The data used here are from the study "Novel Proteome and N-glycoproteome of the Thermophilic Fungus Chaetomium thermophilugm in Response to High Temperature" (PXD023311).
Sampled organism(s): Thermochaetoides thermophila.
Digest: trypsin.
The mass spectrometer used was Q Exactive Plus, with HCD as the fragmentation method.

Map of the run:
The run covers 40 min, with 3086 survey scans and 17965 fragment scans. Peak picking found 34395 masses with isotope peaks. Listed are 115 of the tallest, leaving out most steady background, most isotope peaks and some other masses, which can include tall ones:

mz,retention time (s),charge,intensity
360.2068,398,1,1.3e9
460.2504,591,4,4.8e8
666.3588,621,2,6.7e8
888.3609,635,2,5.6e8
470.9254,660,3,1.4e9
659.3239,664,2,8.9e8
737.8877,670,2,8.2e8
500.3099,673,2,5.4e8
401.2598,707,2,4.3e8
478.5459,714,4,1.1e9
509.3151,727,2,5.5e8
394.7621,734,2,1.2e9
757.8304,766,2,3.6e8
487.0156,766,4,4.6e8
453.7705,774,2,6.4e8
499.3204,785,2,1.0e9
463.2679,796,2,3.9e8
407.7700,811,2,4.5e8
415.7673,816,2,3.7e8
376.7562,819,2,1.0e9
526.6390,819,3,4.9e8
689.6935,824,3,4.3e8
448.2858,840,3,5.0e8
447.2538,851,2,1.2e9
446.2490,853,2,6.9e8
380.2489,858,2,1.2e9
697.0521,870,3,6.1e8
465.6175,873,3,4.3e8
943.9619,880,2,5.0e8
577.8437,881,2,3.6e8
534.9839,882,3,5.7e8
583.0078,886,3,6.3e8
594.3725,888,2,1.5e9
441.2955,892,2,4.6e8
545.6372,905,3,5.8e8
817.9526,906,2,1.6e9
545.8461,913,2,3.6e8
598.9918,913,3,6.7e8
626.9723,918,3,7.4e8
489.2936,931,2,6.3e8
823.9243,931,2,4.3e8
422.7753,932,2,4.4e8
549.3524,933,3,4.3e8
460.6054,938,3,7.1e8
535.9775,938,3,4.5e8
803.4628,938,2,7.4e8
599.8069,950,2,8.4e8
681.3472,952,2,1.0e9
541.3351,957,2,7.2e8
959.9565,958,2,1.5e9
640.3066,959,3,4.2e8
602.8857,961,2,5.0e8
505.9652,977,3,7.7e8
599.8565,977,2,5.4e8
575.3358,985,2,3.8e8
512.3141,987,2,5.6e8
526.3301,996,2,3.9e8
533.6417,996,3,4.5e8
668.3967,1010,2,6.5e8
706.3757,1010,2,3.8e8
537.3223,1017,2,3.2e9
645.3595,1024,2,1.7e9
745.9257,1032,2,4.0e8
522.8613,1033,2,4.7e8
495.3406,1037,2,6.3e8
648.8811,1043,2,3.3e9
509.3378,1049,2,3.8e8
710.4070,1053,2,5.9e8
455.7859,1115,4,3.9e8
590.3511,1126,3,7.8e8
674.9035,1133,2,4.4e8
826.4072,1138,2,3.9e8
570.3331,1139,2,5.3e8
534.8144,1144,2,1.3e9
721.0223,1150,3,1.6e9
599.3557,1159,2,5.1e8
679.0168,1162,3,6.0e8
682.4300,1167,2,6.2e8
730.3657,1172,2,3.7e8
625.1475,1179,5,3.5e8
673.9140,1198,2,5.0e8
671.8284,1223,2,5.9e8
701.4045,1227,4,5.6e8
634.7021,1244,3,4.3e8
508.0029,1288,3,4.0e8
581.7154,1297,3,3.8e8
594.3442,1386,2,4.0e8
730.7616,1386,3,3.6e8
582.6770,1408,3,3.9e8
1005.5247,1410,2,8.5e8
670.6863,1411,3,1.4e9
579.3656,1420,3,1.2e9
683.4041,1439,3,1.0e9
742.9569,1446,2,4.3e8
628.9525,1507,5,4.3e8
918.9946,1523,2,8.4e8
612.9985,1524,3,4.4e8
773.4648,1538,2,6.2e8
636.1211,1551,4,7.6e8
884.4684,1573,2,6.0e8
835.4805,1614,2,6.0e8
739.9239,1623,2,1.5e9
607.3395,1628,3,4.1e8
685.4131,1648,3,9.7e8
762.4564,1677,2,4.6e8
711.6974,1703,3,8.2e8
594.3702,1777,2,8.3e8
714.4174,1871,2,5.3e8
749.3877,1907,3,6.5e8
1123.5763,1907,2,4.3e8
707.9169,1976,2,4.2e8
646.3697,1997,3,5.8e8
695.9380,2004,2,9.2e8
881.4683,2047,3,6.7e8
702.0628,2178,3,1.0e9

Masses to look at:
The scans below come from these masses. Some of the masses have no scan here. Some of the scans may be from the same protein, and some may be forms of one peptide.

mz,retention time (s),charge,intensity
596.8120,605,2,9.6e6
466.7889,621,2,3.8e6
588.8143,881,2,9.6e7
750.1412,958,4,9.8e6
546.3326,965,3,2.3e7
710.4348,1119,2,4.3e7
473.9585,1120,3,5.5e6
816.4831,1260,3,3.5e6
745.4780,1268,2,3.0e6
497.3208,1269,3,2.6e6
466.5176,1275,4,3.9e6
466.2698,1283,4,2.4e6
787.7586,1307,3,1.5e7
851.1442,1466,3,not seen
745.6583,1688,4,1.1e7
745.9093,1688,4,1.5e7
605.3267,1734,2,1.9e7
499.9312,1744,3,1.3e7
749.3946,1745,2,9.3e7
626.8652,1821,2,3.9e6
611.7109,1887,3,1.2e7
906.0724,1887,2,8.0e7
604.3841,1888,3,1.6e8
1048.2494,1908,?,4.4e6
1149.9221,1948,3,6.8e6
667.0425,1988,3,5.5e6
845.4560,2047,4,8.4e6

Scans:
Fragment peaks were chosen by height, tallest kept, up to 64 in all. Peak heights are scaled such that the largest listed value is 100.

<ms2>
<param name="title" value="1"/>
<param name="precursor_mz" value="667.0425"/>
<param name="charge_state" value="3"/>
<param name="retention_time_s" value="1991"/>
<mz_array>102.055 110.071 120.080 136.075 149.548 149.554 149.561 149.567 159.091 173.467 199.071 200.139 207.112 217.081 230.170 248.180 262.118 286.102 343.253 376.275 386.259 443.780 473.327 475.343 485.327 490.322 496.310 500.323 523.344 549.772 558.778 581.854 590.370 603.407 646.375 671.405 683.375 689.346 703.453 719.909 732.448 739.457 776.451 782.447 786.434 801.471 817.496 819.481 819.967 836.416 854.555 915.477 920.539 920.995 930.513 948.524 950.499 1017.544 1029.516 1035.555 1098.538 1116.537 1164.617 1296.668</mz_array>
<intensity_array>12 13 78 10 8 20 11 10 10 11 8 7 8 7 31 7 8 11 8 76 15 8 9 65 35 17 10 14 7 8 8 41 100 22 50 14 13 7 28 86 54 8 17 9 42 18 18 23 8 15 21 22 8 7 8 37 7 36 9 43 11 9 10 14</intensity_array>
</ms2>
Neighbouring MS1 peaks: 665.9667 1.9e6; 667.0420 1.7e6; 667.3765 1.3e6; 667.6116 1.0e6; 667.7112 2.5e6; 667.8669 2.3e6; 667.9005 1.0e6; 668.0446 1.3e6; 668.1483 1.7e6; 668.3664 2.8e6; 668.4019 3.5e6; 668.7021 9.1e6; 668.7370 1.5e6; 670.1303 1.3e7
Putative peptide: [+229.1629]-LFLESESFNIDVK[+229.1629] - secure, 99%
Peak annotations: 590.37 is y3, 120.08 is imm F, 376.28 is y1, 475.34 is y2, 732.45 is b4, 1035.56 is b7, 948.52 is b6, 1017.54 is b7-H2O, 230.17 is tag ion, 703.45 is y4, 819.48 is b5, 603.41 is b3, 817.50 is y5, 801.47 is b5-H2O, 490.32 is b2, 1296.67 is b9, 102.06 is imm E, 1164.62 is b8-H2O, 199.07 is internal ES-H2O, 343.25 is b1, 930.51 is b6-H2O, 262.12 is internal FN, 217.08 is internal ES

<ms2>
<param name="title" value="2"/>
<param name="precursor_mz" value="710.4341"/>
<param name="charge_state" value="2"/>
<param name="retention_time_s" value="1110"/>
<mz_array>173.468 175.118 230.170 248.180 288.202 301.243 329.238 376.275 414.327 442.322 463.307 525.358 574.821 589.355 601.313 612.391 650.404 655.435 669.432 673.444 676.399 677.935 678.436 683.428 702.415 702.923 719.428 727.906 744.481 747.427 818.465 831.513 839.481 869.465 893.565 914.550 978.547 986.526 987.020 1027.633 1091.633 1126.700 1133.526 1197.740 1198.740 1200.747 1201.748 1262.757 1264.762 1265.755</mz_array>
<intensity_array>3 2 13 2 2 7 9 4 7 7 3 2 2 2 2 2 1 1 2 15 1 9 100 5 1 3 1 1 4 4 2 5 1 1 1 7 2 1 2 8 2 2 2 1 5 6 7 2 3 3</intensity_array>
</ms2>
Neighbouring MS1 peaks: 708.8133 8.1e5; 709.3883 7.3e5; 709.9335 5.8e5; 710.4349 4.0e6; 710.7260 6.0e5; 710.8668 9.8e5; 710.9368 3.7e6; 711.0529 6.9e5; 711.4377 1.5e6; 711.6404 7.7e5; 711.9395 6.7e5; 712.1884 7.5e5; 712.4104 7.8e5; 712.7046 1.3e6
Putative peptide: [+229.1629]-VIM[+15.9949]SAPLSK[+229.1629] - secure, 99%
Peak annotations: 678.44 is precursor-CH4SO^2, 673.44 is y4, 230.17 is tag ion, 329.24 is b1, 1027.63 is y8-CH4SO, 914.55 is y7-CH4SO, 442.32 is b2, 414.33 is a2, 301.24 is a1, 831.51 is y6, 683.43 is b5-CH4SO, 747.43 is b5, 744.48 is y5, 376.28 is y1, 463.31 is y2, 1091.63 is y8, 612.39 is b4-CH4SO, 978.55 is y7, 525.36 is b3-CH4SO, 589.36 is b3, 655.44 is y4-H2O, 893.57 is b7-CH4SO, 719.43 is a5

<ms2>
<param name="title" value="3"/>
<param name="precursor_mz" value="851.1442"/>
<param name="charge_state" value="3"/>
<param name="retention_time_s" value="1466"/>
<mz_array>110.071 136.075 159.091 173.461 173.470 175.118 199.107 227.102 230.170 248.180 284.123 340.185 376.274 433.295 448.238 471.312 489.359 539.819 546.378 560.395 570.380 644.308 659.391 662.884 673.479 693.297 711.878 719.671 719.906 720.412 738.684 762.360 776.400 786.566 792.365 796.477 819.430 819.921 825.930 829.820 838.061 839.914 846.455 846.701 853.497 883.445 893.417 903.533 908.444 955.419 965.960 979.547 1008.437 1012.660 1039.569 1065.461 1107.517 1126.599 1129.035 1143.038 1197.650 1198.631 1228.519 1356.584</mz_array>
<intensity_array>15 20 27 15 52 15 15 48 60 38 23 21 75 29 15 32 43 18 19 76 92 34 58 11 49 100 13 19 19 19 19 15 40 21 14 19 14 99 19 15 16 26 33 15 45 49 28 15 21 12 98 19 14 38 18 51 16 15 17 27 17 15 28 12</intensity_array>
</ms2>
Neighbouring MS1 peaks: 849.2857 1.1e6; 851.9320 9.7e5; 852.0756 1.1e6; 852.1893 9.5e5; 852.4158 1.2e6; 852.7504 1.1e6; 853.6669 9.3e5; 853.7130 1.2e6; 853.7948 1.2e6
Putative peptide: [+229.1629]-K[+229.1629]FGATDFVNPN[+0.9840]QLPEGK[+229.1629] picked at isotope +1 - uncertain, 40% / [+229.1629]-K[+229.1629]FGATDFVNPNQ[+0.9840]LPEGK[+229.1629] picked at isotope +1 - outside chance, 5%
Peak annotations for the leading candidate: 376.27 is y1, 230.17 is tag ion, 659.39 is y4, 433.30 is y2, 720.41 is b9^2 iso1, 719.91 is b9^2, 539.82 is b6^2, 662.88 is b8^2

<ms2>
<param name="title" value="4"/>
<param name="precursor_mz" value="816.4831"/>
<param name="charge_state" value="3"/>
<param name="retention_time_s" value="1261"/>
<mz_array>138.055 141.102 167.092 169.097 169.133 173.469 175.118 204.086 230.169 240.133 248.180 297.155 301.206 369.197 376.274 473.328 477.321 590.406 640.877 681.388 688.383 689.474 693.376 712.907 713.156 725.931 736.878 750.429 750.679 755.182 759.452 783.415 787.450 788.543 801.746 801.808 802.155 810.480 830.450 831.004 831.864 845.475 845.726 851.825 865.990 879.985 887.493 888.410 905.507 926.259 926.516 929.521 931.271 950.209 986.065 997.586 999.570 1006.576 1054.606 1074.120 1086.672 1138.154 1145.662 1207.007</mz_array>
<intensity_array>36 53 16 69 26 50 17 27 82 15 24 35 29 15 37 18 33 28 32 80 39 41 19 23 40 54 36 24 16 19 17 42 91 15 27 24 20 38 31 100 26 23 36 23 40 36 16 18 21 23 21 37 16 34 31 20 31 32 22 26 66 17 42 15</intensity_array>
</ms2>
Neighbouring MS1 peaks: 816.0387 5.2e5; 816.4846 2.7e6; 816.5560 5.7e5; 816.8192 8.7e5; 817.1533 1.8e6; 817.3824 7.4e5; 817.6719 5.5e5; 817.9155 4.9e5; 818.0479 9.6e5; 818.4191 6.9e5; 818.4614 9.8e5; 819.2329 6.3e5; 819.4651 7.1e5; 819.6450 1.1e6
Putative peptide: [+229.1629]-ATGQTVPIGIH[+57.0215]PSNVVITK[+229.1629] - probable, 90%
Peak annotations: 831.00 is y13^2, 787.45 is b6, 230.17 is tag ion, 681.39 is b11^2, 1086.67 is y8, 725.93 is y11^2, 689.47 is y4, 688.38 is b5, 810.48 is precursor-H2O^3, 376.27 is y1, 929.52 is b16^2, 879.99 is b15^2, 477.32 is y2, 640.88 is y9^2, 986.07 is b17^2, 830.45 is b14^2, 301.21 is b1, 590.41 is y3, 1074.12 is y18^2, 1054.61 is b9, 997.59 is b8, 759.45 is a6, 788.54 is y5

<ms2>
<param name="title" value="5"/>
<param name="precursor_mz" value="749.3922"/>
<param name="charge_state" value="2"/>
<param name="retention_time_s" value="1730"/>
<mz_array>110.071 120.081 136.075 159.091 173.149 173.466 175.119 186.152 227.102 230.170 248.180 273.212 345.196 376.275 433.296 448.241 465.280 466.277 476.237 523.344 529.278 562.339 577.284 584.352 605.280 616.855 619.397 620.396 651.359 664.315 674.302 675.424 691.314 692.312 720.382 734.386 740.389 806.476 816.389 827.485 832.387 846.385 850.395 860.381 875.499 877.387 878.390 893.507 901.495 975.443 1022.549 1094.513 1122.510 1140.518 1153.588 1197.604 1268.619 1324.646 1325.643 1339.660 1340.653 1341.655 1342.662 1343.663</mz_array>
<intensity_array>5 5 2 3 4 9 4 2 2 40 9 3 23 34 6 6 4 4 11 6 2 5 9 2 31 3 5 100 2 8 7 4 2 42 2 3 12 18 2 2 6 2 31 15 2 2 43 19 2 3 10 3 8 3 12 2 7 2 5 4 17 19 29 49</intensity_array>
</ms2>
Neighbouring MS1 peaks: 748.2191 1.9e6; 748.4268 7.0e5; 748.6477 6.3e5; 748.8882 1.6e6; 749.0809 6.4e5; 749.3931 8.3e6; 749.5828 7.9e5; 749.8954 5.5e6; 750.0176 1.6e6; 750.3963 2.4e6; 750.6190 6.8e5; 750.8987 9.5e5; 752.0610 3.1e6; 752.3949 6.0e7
Putative peptide: [+229.1629]-DMESWPFK[+229.1629] - secure, 99%
Peak annotations: 620.40 is y3, 878.39 is b5, 692.31 is b4, 230.17 is tag ion, 376.28 is y1, 850.40 is a5, 605.28 is b3, 345.20 is b1, 893.51 is y5, 806.48 is y4, 860.38 is b5-H2O, 740.39 is precursor-H2O^2, 1153.59 is y7, 476.24 is b2, 1022.55 is y6, 577.28 is a3, 1122.51 is b7, 664.32 is a4, 674.30 is b4-H2O, 523.34 is y2, 448.24 is a2, 120.08 is imm F, 159.09 is imm W, 1094.51 is a7, 975.44 is b6, 875.50 is y5-H2O

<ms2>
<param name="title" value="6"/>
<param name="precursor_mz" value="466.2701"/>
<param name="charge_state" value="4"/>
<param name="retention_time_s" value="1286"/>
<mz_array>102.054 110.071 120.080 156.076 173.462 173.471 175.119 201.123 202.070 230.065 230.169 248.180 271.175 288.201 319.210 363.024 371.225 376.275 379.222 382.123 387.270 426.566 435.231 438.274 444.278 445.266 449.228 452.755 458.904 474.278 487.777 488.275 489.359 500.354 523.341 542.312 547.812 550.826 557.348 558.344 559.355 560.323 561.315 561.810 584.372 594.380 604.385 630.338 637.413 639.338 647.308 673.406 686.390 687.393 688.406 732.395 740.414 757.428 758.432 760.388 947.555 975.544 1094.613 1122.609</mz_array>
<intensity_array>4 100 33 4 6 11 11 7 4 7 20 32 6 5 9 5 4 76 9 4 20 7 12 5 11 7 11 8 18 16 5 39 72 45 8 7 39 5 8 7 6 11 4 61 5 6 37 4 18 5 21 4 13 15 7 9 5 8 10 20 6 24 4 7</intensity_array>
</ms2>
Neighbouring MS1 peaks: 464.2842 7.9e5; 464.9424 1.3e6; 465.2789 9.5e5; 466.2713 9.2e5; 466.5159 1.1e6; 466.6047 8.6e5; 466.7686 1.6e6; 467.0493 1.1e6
Putative peptide: [+229.1629]-IREEFAFHNLK[+229.1629] - secure, 98%
Peak annotations: 110.07 is imm H, 376.28 is y1, 489.36 is y2, 561.81 is b7^2, 488.28 is b6^2, 120.08 is imm F, 975.54 is b6, 230.17 is tag ion, 379.22 is b4^2, 452.76 is b5^2, 1122.61 is b7, 740.41 is b4-NH3, 630.34 is b8^2, 102.05 is imm E, 1094.61 is a7

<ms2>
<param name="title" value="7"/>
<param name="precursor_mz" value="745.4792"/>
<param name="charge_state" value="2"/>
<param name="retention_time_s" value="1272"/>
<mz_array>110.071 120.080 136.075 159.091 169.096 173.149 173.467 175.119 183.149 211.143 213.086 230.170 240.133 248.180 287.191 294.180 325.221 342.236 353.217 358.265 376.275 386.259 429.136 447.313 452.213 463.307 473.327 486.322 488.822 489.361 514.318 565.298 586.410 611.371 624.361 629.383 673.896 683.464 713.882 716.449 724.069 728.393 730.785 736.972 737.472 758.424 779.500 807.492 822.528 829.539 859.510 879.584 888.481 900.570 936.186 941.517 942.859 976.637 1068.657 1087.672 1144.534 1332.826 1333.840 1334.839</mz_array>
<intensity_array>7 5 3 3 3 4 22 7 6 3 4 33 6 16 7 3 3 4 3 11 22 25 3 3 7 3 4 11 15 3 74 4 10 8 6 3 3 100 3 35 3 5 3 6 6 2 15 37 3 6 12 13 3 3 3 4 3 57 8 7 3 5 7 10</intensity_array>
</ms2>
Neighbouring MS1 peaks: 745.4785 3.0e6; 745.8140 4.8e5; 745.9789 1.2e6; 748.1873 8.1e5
Putative peptide: [+229.1629]-GVQPPVPPLK[+229.1629] - secure, 99%
Peak annotations: 683.46 is y4, 514.32 is b3, 976.64 is y7, 807.49 is b6, 230.17 is tag ion, 386.26 is b2, 376.28 is y1, 488.82 is y7^2, 779.50 is a6, 879.58 is y6, 486.32 is a3, 358.27 is a2, 586.41 is y3, 611.37 is b4, 287.19 is b1, 1087.67 is y8-NH3, 183.15 is internal PL-CO, 294.18 is internal PPV, 489.36 is y2, 211.14 is internal PL

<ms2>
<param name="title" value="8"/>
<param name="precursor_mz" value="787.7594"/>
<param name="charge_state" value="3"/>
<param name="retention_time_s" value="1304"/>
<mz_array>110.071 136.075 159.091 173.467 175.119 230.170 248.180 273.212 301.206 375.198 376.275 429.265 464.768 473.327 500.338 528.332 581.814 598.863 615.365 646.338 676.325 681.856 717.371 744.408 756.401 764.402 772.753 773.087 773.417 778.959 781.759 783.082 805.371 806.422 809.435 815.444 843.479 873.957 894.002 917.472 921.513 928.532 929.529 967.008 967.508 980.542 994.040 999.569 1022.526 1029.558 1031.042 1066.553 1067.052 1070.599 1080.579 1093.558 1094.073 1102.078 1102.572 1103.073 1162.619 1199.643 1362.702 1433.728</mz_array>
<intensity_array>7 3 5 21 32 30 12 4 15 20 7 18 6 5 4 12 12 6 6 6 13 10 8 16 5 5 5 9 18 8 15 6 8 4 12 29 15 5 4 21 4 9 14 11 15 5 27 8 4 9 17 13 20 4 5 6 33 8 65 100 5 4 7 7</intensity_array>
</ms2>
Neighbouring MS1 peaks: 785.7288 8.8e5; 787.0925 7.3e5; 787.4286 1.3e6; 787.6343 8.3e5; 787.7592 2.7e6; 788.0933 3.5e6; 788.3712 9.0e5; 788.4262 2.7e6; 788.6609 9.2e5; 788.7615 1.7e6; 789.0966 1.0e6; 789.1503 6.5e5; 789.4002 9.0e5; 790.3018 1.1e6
Putative peptide: [+229.1629]-AQVSEAIAAEK[+229.1629]ETAEAER - secure, 99%
Peak annotations: 1094.07 is b17^2, 175.12 is y1, 230.17 is tag ion, 815.44 is b6, 994.04 is b15^2, 917.47 is y15^2, 375.20 is y3, 429.27 is b2, 1031.04 is y17^2, 744.41 is b5, 967.51 is y16^2 iso1, 781.76 is precursor-H2O^3, 843.48 is b12^2, 301.21 is b1, 929.53 is b14^2, 676.33 is y6, 809.44 is y13^2, 528.33 is b3, 581.81 is y8^2, 967.01 is y16^2, 681.86 is y10^2, 928.53 is b7, 1029.56 is b16^2, 805.37 is y7, 778.96 is b11^2, 717.37 is y11^2, 999.57 is b8, 1362.70 is y10, 1433.73 is y11, 646.34 is y9^2, 615.37 is b4, 873.96 is y14^2, 1162.62 is y8, 894.00 is b13^2, 273.21 is a1, 1199.64 is b10, 1022.53 is y17-NH3^2, 500.34 is a3, 1070.60 is b9

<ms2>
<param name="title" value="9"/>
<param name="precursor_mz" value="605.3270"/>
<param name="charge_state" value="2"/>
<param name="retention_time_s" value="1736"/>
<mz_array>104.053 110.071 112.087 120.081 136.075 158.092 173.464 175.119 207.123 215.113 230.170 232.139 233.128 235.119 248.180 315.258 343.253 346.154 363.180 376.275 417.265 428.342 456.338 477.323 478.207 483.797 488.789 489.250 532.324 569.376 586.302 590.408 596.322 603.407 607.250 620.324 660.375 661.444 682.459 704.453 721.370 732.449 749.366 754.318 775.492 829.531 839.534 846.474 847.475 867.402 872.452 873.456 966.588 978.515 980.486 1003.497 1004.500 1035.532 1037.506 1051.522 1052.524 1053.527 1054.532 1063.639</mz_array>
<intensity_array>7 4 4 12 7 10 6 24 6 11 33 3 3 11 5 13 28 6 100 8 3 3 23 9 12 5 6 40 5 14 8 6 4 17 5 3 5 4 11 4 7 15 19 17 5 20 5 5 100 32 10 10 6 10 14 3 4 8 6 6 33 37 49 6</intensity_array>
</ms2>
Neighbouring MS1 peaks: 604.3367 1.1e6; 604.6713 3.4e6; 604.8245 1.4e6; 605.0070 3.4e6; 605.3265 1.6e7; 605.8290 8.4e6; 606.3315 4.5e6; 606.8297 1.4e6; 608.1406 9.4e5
Putative peptide: [+229.1629]-LLFEDMGR - secure, 99%
Peak annotations: 363.18 is y3, 847.48 is b5, 230.17 is tag ion, 867.40 is y7, 343.25 is b1, 175.12 is y1, 456.34 is b2, 754.32 is y6, 603.41 is b3, 732.45 is b4, 315.26 is a1, 120.08 is imm F, 478.21 is y4, 215.11 is y2-NH3, 978.52 is b6, 158.09 is y1-NH3, 1035.53 is b7, 104.05 is imm M, 346.15 is y3-NH3, 607.25 is y5, 596.32 is precursor-H2O^2, 704.45 is a4, 112.09 is imm R-NH3, 232.14 is y2, 428.34 is a2
Looks chimeric with: [+229.1629]-TISEPDMFALTK[+229.1629] (3+), giving 376.28 is y1, 477.32 is y2, 590.41 is y3, 660.38 is b4, 661.44 is y4, 872.45 is b6, 1003.50 is b7

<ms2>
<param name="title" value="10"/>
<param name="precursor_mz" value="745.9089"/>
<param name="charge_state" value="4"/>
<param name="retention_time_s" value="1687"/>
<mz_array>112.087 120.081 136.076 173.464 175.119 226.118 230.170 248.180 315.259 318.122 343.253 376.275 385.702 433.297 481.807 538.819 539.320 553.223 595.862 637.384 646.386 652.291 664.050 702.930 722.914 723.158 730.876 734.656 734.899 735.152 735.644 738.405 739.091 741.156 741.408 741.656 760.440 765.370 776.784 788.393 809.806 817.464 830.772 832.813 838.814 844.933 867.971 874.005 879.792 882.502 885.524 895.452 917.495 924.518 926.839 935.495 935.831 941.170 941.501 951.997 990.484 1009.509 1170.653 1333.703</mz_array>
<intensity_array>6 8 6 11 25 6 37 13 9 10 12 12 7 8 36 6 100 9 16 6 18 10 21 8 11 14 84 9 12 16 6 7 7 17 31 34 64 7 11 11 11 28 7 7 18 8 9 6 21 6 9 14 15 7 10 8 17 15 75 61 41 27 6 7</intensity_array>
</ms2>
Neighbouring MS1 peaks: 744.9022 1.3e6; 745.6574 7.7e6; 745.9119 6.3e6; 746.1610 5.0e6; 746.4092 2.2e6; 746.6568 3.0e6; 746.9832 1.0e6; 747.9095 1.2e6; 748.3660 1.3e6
Putative peptide: [+229.1629]-IFK[+229.1629]DDLTLDNLSRPQLVSMC[+57.0215]R picked at isotope +1 - secure, 99%
Peak annotations: 539.32 is b5^2, 730.88 is y12^2, 760.44 is b9^2, 952.00 is y16^2, 990.48 is y8, 230.17 is tag ion, 481.81 is b4^2, 741.66 is precursor-NH3^4 iso1, 741.41 is precursor-NH3^4, 817.46 is b10^2, 1009.51 is y17^2, 175.12 is y1, 879.79 is y20^3, 664.05 is b13^3, 646.39 is b7^2, 838.81 is b18^3, 935.83 is b20^3, 741.16 is precursor-H2O^4, 595.86 is b6^2, 895.45 is y15^2, 343.25 is b1, 776.78 is b16^3, 788.39 is y13^2, 809.81 is b17^3, 652.29 is y5, 318.12 is y2-NH3, 553.22 is y4, 315.26 is a1, 120.08 is imm F, 702.93 is b8^2, 844.93 is y14^2, 765.37 is y6, 739.09 is b15^3, 830.77 is y19^3, 637.38 is b7-H2O^2, 226.12 is internal PQ, 112.09 is imm R-NH3, 882.50 is b19^3, 874.01 is b11^2

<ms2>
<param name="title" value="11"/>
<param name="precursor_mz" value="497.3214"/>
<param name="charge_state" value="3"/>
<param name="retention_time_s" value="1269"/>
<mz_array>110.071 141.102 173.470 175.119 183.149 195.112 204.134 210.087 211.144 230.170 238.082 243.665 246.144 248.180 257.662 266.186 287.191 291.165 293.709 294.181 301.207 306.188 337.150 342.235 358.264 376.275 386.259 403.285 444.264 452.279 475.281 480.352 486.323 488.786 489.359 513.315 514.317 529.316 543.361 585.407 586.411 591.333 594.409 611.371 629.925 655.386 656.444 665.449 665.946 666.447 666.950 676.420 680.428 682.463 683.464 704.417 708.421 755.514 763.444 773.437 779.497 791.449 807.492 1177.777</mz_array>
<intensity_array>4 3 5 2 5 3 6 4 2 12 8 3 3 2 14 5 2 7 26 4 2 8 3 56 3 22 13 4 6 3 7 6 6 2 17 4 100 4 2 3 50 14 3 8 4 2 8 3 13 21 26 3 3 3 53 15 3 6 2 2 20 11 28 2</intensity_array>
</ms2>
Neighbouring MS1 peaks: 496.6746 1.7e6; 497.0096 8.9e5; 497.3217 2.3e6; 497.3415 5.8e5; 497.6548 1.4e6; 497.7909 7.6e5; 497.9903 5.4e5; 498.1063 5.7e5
Same neutral mass as scan 7, at another charge and at about the same time. The peaks in common include that scan's b2, b3, b4, b6, y1, y2, y3 and y4.
Putative peptide: [+229.1629]-GVQPPVPPLK[+229.1629] - secure, 99%
Peak annotations: 514.32 is b3, 342.24 is y4^2, 683.46 is y4, 586.41 is y3, 807.49 is b6, 293.71 is y3^2, 376.28 is y1, 779.50 is a6, 489.36 is y2, 386.26 is b2, 230.17 is tag ion, 611.37 is b4, 486.32 is a3, 183.15 is internal PL-CO, 294.18 is internal PPV, 665.45 is y4-H2O, 708.42 is b5, 195.11 is internal PP, 358.26 is a2, 680.43 is a5, 211.14 is internal PL, 287.19 is b1

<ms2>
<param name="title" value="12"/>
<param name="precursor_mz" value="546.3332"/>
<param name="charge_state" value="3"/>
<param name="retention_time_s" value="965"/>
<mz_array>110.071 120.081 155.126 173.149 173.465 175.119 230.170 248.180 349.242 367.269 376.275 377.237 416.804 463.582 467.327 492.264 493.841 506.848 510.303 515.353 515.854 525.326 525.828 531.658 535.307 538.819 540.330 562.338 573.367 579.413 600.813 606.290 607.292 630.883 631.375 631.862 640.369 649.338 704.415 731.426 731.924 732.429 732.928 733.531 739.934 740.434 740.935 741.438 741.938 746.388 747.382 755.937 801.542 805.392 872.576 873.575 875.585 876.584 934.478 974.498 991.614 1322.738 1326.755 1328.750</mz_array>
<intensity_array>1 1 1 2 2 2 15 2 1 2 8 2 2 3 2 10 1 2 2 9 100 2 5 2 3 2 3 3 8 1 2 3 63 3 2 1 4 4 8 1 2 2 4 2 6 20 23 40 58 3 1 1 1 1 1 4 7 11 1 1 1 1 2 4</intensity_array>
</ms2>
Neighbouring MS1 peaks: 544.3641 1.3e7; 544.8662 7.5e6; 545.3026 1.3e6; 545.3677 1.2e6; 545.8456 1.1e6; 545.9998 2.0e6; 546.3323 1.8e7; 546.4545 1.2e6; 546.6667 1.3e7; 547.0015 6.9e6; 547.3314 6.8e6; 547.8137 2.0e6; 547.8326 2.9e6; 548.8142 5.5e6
Putative peptide: [+229.1629]-FDDPTVK[+229.1629]K[+229.1629] - secure, 99%
Peak annotations: 515.85 is y5^2, 607.29 is b3, 230.17 is tag ion, 492.26 is b2, 376.28 is y1, 573.37 is y6^2, 630.88 is y7^2, 540.33 is precursor-H2O^3, 377.24 is b1, 416.80 is y3^2, 733.53 is y2, 506.85 is y5-H2O^2, 367.27 is y2^2, 467.33 is y4^2, 120.08 is imm F, 805.39 is b5, 349.24 is a1

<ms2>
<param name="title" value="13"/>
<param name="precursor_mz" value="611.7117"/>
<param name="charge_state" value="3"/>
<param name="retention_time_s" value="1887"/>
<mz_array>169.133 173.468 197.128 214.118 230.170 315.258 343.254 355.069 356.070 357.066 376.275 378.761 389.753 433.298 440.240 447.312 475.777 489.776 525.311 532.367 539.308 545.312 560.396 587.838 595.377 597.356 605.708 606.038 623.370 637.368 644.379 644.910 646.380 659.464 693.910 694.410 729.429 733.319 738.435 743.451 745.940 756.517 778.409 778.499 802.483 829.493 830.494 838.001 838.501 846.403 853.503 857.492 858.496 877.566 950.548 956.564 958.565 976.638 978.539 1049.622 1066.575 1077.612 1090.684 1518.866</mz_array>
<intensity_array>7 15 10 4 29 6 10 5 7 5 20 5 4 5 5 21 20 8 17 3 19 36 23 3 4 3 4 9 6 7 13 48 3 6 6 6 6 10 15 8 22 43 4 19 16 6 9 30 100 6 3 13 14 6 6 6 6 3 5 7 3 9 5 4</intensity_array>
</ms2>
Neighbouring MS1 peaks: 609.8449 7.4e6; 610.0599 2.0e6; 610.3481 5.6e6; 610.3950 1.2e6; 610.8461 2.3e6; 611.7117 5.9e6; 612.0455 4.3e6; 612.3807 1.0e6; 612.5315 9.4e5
Putative peptide: no confident match

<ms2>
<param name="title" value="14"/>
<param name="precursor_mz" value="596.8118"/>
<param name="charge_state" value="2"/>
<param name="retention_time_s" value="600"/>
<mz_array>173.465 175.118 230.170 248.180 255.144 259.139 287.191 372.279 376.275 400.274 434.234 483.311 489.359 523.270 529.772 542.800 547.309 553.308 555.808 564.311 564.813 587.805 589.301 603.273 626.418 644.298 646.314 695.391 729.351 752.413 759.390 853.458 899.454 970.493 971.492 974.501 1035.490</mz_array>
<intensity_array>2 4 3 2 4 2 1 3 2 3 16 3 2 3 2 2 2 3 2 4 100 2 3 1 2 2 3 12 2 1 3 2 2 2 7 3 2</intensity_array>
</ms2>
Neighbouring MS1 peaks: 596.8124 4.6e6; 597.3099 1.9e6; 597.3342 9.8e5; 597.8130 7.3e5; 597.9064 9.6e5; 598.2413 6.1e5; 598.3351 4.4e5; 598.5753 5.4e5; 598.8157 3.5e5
Putative peptide: [+229.1629]-GLM[+15.9949]PDGTTR - secure, 99%
Peak annotations: 564.81 is precursor-CH4SO^2, 434.23 is y4, 695.39 is b5-CH4SO, 175.12 is y1, 759.39 is b5, 230.17 is tag ion, 372.28 is a2, 646.31 is y6, 483.31 is b3-CH4SO, 400.27 is b2, 259.14 is y2-NH3, 547.31 is b3, 729.35 is y7-CH4SO, 587.81 is precursor-H2O^2, 899.45 is b7-H2O, 853.46 is b7-CH4SO, 287.19 is b1, 752.41 is b6-CH4SO

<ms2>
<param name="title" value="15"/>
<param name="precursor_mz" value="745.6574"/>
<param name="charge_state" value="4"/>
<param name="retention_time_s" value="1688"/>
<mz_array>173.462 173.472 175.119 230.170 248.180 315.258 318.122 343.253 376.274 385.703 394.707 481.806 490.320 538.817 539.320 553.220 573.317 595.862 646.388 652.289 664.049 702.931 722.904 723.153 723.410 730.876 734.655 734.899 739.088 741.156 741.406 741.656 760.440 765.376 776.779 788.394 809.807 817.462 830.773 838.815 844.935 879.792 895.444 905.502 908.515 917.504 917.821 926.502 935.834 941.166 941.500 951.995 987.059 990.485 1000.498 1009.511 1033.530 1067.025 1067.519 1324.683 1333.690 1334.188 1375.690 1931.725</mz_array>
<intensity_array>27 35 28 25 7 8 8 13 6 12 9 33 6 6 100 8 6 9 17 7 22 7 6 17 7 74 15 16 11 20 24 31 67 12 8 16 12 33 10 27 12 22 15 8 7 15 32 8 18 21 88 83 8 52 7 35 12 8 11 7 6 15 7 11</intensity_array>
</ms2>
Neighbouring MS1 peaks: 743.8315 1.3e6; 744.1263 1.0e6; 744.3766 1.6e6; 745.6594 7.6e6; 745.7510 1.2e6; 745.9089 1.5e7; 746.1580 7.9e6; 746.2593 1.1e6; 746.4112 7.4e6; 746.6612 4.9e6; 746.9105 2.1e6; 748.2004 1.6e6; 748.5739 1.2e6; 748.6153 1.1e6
Putative peptide: [+229.1629]-IFK[+229.1629]DDLTLDNLSRPQLVSMC[+57.0215]R - secure, 99%
Peak annotations: 539.32 is b5^2, 952.00 is y16^2, 730.88 is y12^2, 760.44 is b9^2, 990.49 is y8, 1009.51 is y17^2, 481.81 is b4^2, 817.46 is b10^2, 741.66 is precursor-NH3^4 iso1, 175.12 is y1, 838.82 is b18^3, 230.17 is tag ion, 741.41 is precursor-NH3^4, 664.05 is b13^3, 879.79 is y20^3, 741.16 is precursor-H2O^4, 935.83 is b20^3, 646.39 is b7^2, 788.39 is y13^2, 895.44 is y15^2, 343.25 is b1, 809.81 is b17^3, 765.38 is y6, 844.94 is y14^2, 1067.52 is y18^2 iso1, 739.09 is b15^3, 830.77 is y19^3, 595.86 is b6^2, 318.12 is y2-NH3, 776.78 is b16^3, 987.06 is b13-NH3^2, 315.26 is a1, 553.22 is y4, 1067.03 is y18^2, 908.52 is b12-H2O^2, 652.29 is y5, 702.93 is b8^2, 1000.50 is y17-H2O^2, 490.32 is b2

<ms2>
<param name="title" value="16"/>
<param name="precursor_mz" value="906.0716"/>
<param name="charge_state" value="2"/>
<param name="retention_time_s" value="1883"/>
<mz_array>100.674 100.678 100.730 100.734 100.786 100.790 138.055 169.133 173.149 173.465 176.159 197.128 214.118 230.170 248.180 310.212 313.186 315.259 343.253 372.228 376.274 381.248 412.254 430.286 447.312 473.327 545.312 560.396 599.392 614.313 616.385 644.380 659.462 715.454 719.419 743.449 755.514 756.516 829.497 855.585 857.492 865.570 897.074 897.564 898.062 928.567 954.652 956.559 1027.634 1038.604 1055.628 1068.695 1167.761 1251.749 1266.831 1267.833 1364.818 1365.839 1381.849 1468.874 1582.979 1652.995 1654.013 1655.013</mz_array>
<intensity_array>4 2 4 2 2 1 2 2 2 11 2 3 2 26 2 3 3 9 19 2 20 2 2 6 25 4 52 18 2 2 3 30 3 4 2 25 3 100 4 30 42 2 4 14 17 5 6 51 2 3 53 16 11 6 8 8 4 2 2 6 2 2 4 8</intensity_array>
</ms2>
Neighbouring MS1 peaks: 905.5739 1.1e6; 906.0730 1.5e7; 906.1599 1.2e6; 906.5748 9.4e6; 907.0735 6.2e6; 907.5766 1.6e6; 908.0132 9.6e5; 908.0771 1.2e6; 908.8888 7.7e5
Putative peptide: [+229.1629]-LSDVVNVVPVIAK[+229.1629] - secure, 99%
Peak annotations: 756.52 is y5, 1055.63 is b8, 545.31 is b3, 956.56 is b7, 857.49 is b6, 855.59 is y6, 644.38 is b4, 230.17 is tag ion, 447.31 is y2, 743.45 is b5, 376.27 is y1, 343.25 is b1, 560.40 is y3, 898.06 is precursor-NH3^2 iso1, 1068.70 is y8, 897.56 is precursor-NH3^2, 1167.76 is y9, 315.26 is a1, 1267.83 is y10 iso1, 1266.83 is y10, 1251.75 is b10, 954.65 is y7, 430.29 is b2, 928.57 is a7, 897.07 is precursor-H2O^2, 829.50 is a6, 715.45 is a5, 197.13 is internal VP, 1038.60 is b8-NH3, 313.19 is internal VVN, 616.39 is a4, 310.21 is internal PVI, 659.46 is y4, 214.12 is internal VN, 412.25 is internal VVNV, 1027.63 is a8, 1381.85 is y11, 381.25 is internal PVIA, 169.13 is internal VP-CO

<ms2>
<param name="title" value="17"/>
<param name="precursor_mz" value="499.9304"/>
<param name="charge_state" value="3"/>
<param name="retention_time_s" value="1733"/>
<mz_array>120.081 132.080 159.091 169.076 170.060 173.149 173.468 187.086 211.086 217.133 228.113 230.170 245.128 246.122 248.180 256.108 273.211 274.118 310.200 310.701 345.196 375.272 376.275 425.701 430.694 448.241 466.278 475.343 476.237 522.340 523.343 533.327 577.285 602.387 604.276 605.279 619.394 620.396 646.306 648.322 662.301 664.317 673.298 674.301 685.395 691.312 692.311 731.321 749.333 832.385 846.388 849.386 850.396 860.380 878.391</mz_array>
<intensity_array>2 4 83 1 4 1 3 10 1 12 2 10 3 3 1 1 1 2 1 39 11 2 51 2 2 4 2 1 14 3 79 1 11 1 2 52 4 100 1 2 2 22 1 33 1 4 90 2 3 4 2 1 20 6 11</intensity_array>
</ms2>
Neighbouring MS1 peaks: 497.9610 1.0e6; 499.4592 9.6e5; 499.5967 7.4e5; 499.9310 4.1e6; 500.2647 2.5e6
Same neutral mass as scan 5, in a different charge state and at about the same time. Recurring here: scan 5's b1, b2, b3, b4, b5, y1, y2 and y3.
Putative peptide: [+229.1629]-DMESWPFK[+229.1629] - secure, 99%
Peak annotations: 620.40 is y3, 692.31 is b4, 159.09 is imm W, 523.34 is y2, 605.28 is b3, 376.28 is y1, 310.70 is y3^2, 674.30 is b4-H2O, 664.32 is a4, 850.40 is a5, 476.24 is b2, 217.13 is internal PF-CO, 577.29 is a3, 345.20 is b1, 878.39 is b5, 230.17 is tag ion, 860.38 is b5-H2O, 448.24 is a2, 245.13 is internal PF, 246.12 is internal SW-CO, 274.12 is internal SW, 120.08 is imm F, 256.11 is internal SW-H2O, 602.39 is y3-H2O

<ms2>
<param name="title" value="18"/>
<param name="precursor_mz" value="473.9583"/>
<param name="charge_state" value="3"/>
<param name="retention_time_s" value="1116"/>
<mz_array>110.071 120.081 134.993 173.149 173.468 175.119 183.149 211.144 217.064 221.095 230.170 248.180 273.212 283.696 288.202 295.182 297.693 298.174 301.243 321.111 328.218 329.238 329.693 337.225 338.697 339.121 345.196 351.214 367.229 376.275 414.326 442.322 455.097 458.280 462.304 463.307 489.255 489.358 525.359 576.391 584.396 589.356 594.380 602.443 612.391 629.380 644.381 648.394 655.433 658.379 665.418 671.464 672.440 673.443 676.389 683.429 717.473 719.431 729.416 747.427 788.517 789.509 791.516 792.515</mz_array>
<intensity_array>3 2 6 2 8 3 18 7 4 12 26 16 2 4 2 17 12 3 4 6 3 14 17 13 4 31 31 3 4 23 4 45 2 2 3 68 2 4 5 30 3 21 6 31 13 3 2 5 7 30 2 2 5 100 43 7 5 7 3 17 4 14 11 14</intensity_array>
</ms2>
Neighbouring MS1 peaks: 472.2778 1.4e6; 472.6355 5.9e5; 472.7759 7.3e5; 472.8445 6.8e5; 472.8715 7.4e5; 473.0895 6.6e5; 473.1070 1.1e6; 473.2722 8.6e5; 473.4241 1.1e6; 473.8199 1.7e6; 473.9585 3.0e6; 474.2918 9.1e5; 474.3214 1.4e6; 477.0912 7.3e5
The same neutral mass as scan 2, at another charge and at about the same time. Shared peaks include scan 2's b1, b2, b3, b5, y1, y2 and y4.
Putative peptide: [+229.1629]-VIM[+15.9949]SAPLSK[+229.1629] - secure, 99%
Peak annotations: 673.44 is y4, 463.31 is y2, 442.32 is b2, 676.39 is b4, 576.39 is y3, 658.38 is b4-H2O, 230.17 is tag ion, 376.28 is y1, 589.36 is b3, 183.15 is internal PL-CO, 747.43 is b5, 329.24 is b1, 612.39 is b4-CH4SO, 337.23 is y4^2, 655.43 is y4-H2O, 683.43 is b5-CH4SO, 719.43 is a5, 211.14 is internal PL, 648.39 is a4, 525.36 is b3-CH4SO, 414.33 is a2, 301.24 is a1, 298.17 is internal PLS, 328.22 is y4-H2O^2, 729.42 is b5-H2O

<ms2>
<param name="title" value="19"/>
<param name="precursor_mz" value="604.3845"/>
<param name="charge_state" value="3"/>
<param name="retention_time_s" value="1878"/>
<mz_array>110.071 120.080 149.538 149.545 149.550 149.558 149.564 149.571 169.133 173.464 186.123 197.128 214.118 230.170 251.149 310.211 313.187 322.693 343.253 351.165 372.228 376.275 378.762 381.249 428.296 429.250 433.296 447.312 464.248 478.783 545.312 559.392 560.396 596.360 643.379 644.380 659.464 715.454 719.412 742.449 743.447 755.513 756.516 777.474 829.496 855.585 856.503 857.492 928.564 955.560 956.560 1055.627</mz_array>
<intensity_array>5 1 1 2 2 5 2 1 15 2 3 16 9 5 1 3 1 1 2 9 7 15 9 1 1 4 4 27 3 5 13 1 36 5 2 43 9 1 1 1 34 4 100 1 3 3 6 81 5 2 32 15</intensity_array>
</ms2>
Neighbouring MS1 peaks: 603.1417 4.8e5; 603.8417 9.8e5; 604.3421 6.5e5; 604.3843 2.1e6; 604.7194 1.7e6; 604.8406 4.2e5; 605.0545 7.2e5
Same neutral mass as scan 16, at another charge and at about the same time. The peaks in common include scan 16's b7, b8, y1, y2, y3, y4, y5 and y6.
Putative peptide: [+229.1629]-LSDVVNVVPVIAK[+229.1629] - secure, 99%
Peak annotations: 756.52 is y5, 857.49 is b6, 644.38 is b4, 560.40 is y3, 743.45 is b5, 956.56 is b7, 447.31 is y2, 197.13 is internal VP, 376.28 is y1, 1055.63 is b8, 169.13 is internal VP-CO, 545.31 is b3, 214.12 is internal VN, 659.46 is y4, 378.76 is y5^2, 230.17 is tag ion, 928.56 is a7, 310.21 is internal PVI, 855.59 is y6, 829.50 is a6, 186.12 is internal VN-CO, 343.25 is b1, 313.19 is internal VVN, 715.45 is a5, 381.25 is internal PVIA, 428.30 is y6^2

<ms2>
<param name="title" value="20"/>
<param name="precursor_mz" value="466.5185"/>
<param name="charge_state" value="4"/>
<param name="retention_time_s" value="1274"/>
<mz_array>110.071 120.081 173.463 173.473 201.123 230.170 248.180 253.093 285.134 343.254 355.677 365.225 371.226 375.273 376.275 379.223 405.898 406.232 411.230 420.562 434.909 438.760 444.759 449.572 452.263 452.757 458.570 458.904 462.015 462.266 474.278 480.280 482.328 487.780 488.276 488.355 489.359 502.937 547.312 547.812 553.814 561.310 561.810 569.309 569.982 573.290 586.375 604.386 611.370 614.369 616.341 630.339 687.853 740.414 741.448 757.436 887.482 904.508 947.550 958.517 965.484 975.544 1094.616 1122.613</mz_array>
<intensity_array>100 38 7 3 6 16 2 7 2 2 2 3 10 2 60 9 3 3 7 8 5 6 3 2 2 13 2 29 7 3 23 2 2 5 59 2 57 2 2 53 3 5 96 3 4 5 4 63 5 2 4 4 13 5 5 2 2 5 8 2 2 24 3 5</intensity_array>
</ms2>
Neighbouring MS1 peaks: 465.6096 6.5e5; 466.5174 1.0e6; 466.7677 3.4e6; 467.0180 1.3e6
Relative to scan 6, this peptide measures about 0.99 Da heavier. Recurring here: scan 6's b5^2, b6, b6^2, b7, b7^2, b8^2, y1 and y2.
Putative peptide: [+229.1629]-IREEFAFHN[+0.9840]LK[+229.1629] - secure, 99%
Peak annotations: 110.07 is imm H, 561.81 is b7^2, 604.39 is y3, 376.28 is y1, 488.28 is b6^2, 489.36 is y2, 120.08 is imm F, 458.90 is b9^3, 975.54 is b6, 230.17 is tag ion, 687.85 is b9^2, 452.76 is b5^2, 371.23 is y4^2, 379.22 is b4^2, 947.55 is a6, 420.56 is b8^3, 462.02 is precursor-H2O^4, 253.09 is internal HN[+0.9840], 1122.61 is b7, 740.41 is b4-NH3, 741.45 is y4, 904.51 is b5, 611.37 is b3-NH3, 630.34 is b8^2, 586.38 is y3-H2O, 1094.62 is a7, 462.27 is precursor-NH3^4, 553.81 is y7^2, 444.76 is y5^2, 482.33 is b2-NH3, 343.25 is b1, 958.52 is b6-NH3, 887.48 is b5-NH3, 480.28 is y6^2, 285.13 is internal FH, 757.44 is b4

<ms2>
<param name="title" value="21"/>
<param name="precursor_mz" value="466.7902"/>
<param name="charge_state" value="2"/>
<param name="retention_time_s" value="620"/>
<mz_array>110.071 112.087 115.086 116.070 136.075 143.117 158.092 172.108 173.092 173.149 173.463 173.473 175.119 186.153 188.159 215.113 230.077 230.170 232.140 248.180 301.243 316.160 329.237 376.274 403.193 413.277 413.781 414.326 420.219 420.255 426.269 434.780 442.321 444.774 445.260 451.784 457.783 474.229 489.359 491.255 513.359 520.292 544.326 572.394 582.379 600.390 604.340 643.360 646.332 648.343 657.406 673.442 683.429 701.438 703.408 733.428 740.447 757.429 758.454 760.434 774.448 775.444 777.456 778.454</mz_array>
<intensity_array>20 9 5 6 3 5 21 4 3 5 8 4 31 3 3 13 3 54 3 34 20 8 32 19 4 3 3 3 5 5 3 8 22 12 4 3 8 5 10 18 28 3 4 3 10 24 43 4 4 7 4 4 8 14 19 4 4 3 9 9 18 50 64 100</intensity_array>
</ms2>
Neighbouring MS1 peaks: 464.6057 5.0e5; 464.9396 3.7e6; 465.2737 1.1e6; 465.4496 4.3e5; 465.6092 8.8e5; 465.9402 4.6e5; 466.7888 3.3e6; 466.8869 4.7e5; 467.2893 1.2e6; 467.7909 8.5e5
Putative peptide: [+229.1629]-VIASTGR - probable, 90%
Peak annotations: 230.17 is tag ion, 604.34 is y6, 329.24 is b1, 175.12 is y1, 513.36 is b3, 600.39 is b4, 442.32 is b2, 158.09 is y1-NH3, 301.24 is a1, 491.26 is y5, 701.44 is b5, 215.11 is y2-NH3, 582.38 is b4-H2O, 758.45 is b6, 112.09 is imm R-NH3, 316.16 is y3-NH3, 457.78 is precursor-H2O^2, 683.43 is b5-H2O, 474.23 is y5-NH3, 420.22 is y4, 673.44 is a5, 740.45 is b6-H2O, 403.19 is y4-NH3, 572.39 is a4, 232.14 is y2, 414.33 is a2

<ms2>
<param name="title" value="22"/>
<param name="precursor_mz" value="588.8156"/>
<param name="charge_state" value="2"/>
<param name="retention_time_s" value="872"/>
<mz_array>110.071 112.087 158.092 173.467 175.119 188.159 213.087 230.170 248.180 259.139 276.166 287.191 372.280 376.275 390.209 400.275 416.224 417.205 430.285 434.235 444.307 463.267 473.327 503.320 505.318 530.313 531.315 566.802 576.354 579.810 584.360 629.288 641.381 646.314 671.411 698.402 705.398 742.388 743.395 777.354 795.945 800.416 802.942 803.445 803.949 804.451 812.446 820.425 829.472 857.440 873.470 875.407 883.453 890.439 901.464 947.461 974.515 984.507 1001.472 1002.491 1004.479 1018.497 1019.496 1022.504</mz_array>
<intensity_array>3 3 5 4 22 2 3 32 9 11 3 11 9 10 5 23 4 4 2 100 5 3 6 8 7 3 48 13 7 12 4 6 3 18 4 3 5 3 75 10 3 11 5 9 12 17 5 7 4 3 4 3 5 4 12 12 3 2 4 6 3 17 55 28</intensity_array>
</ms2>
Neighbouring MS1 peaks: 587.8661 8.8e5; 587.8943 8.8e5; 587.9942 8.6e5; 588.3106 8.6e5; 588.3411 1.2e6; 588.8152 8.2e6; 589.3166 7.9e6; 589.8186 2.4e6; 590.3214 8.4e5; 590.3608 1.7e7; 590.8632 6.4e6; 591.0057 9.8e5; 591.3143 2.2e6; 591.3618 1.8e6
Against scan 14, this peptide measures about 15.99 Da lighter. Recurring here: that scan's b1, b2, y1, y4 and y6. Moved by the same mass: that scan's b3 to 531.32, b5 to 743.40.
Putative peptide: [+229.1629]-GLMPDGTTR - secure, 99%
Peak annotations: 434.24 is y4, 743.40 is b5, 531.32 is b3, 230.17 is tag ion, 400.28 is b2, 175.12 is y1, 646.31 is y6, 579.81 is precursor-H2O^2, 901.46 is b7, 800.42 is b6, 287.19 is b1, 259.14 is y2-NH3, 777.35 is y7, 372.28 is a2, 503.32 is a3, 629.29 is y6-NH3, 158.09 is y1-NH3, 883.45 is b7-H2O, 890.44 is y8, 873.47 is a7, 416.22 is y4-H2O, 417.21 is y4-NH3, 276.17 is y2, 213.09 is internal PD, 112.09 is imm R-NH3, 984.51 is b8-H2O

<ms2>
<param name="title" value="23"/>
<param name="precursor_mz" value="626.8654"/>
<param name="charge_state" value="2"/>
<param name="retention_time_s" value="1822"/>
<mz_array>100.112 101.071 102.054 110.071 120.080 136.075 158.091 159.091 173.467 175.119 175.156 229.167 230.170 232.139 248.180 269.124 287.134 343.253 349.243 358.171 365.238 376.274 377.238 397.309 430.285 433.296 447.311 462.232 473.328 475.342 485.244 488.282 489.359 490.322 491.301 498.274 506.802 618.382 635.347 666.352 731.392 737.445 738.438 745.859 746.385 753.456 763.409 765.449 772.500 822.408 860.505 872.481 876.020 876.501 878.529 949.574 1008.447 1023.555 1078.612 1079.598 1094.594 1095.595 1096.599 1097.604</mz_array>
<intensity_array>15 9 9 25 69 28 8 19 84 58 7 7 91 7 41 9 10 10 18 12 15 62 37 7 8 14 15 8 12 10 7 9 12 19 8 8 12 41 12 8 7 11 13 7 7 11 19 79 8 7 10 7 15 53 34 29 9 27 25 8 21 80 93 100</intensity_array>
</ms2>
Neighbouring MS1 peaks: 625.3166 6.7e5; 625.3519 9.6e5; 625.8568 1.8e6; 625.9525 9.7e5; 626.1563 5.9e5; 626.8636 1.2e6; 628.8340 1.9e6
Putative peptide: [+229.1629]-FIQFIAER - secure, 99%
Peak annotations: 230.17 is tag ion, 765.45 is b4, 120.08 is imm F, 175.12 is y1, 876.50 is y7, 618.38 is b3, 377.24 is b1, 878.53 is b5, 949.57 is b6, 1078.61 is b7, 763.41 is y6, 490.32 is b2, 349.24 is a1, 358.17 is y3-NH3, 635.35 is y5, 287.13 is y2-NH3, 102.05 is imm E, 101.07 is imm Q, 488.28 is y4, 158.09 is y1-NH3, 746.39 is y6-NH3

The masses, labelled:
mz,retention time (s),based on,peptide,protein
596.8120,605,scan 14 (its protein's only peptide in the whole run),[+229.1629]-GLM[+15.9949]PDGTTR,S-(hydroxymethyl)glutathione dehydrogenase (G0SDQ6) (rests on one peptide)
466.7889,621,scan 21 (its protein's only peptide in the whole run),[+229.1629]-VIASTGR,Uncharacterized protein (G0SHW6) (rests on one peptide)
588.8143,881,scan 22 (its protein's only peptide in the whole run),[+229.1629]-GLMPDGTTR,S-(hydroxymethyl)glutathione dehydrogenase (G0SDQ6) (rests on one peptide)
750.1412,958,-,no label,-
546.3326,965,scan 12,[+229.1629]-FDDPTVK[+229.1629]K[+229.1629],SSB1
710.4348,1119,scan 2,[+229.1629]-VIM[+15.9949]SAPLSK[+229.1629],60S ribosomal protein L26-like protein (G0RYN9)
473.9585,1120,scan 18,[+229.1629]-VIM[+15.9949]SAPLSK[+229.1629],60S ribosomal protein L26-like protein (G0RYN9)
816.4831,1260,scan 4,[+229.1629]-ATGQTVPIGIH[+57.0215]PSNVVITK[+229.1629],60S ribosomal protein L26-like protein (G0RYN9)
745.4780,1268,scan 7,[+229.1629]-GVQPPVPPLK[+229.1629],Putative vacuolar protein sorting-associated protein (G0SH11)
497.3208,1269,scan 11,[+229.1629]-GVQPPVPPLK[+229.1629],Putative vacuolar protein sorting-associated protein (G0SH11)
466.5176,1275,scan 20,[+229.1629]-IREEFAFHN[+0.9840]LK[+229.1629],Putative GTP binding protein (G0RZ49)
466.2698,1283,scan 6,[+229.1629]-IREEFAFHNLK[+229.1629],Putative GTP binding protein (G0RZ49)
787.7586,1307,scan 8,[+229.1629]-AQVSEAIAAEK[+229.1629]ETAEAER,Letm1 RBD domain-containing protein (G0SHU7)
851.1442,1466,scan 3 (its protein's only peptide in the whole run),[+229.1629]-K[+229.1629]FGATDFVNPN[+0.9840]QLPEGK[+229.1629] picked at isotope +1 (only a guess),"S-(hydroxymethyl)glutathione dehydrogenase (G0SDQ6), if the peptide is right (rests on one peptide)"
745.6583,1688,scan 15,[+229.1629]-IFK[+229.1629]DDLTLDNLSRPQLVSMC[+57.0215]R,Letm1 RBD domain-containing protein (G0SHU7)
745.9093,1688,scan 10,[+229.1629]-IFK[+229.1629]DDLTLDNLSRPQLVSMC[+57.0215]R picked at isotope +1,Letm1 RBD domain-containing protein (G0SHU7)
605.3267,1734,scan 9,[+229.1629]-LLFEDMGR,Putative vacuolar protein sorting-associated protein (G0SH11)
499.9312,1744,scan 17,[+229.1629]-DMESWPFK[+229.1629],SSB1
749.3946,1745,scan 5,[+229.1629]-DMESWPFK[+229.1629],SSB1
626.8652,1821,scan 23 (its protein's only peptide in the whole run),[+229.1629]-FIQFIAER,Putative ARF guanine-nucleotide exchange factor (G0S629) (rests on one peptide)
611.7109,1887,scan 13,no label,-
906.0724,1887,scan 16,[+229.1629]-LSDVVNVVPVIAK[+229.1629],Putative GTP binding protein (G0RZ49)
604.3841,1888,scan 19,[+229.1629]-LSDVVNVVPVIAK[+229.1629],Putative GTP binding protein (G0RZ49)
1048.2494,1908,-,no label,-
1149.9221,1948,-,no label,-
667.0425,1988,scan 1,[+229.1629]-LFLESESFNIDVK[+229.1629],Putative vacuolar protein sorting-associated protein (G0SH11)
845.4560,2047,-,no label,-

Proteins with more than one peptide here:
- Scans 1, 7, 9 and 11: 3 peptides of Putative vacuolar protein sorting-associated protein (CTHT_0068290, G0SH11, Chaetomium thermophilum). These scans cover residues 99-108, 293-305 and 498-505 of its 589 residues.
- Scans 2, 4 and 18: 2 peptides of 60S ribosomal protein L26-like protein (CTHT_0007360, G0RYN9, Chaetomium thermophilum). These scans cover residues 28-36 and 89-107 of its 138 residues.
- Scans 5, 12 and 17: 2 peptides of Ribosome-associated molecular chaperone SSB1 (SSB1, G0SCU5, Chaetomium thermophilum). These scans cover residues 81-96 of its 614 residues.
- Scans 6, 16, 19 and 20: 2 peptides of Putative GTP binding protein (CTHT_0001700, G0RZ49, Chaetomium thermophilum). These scans cover residues 169-181 and 197-207 of its 343 residues.
- Scans 8, 10 and 15: 2 peptides of Letm1 RBD domain-containing protein (CTHT_0073430, G0SHU7, Chaetomium thermophilum). These scans cover residues 319-339 and 537-554 of its 572 residues.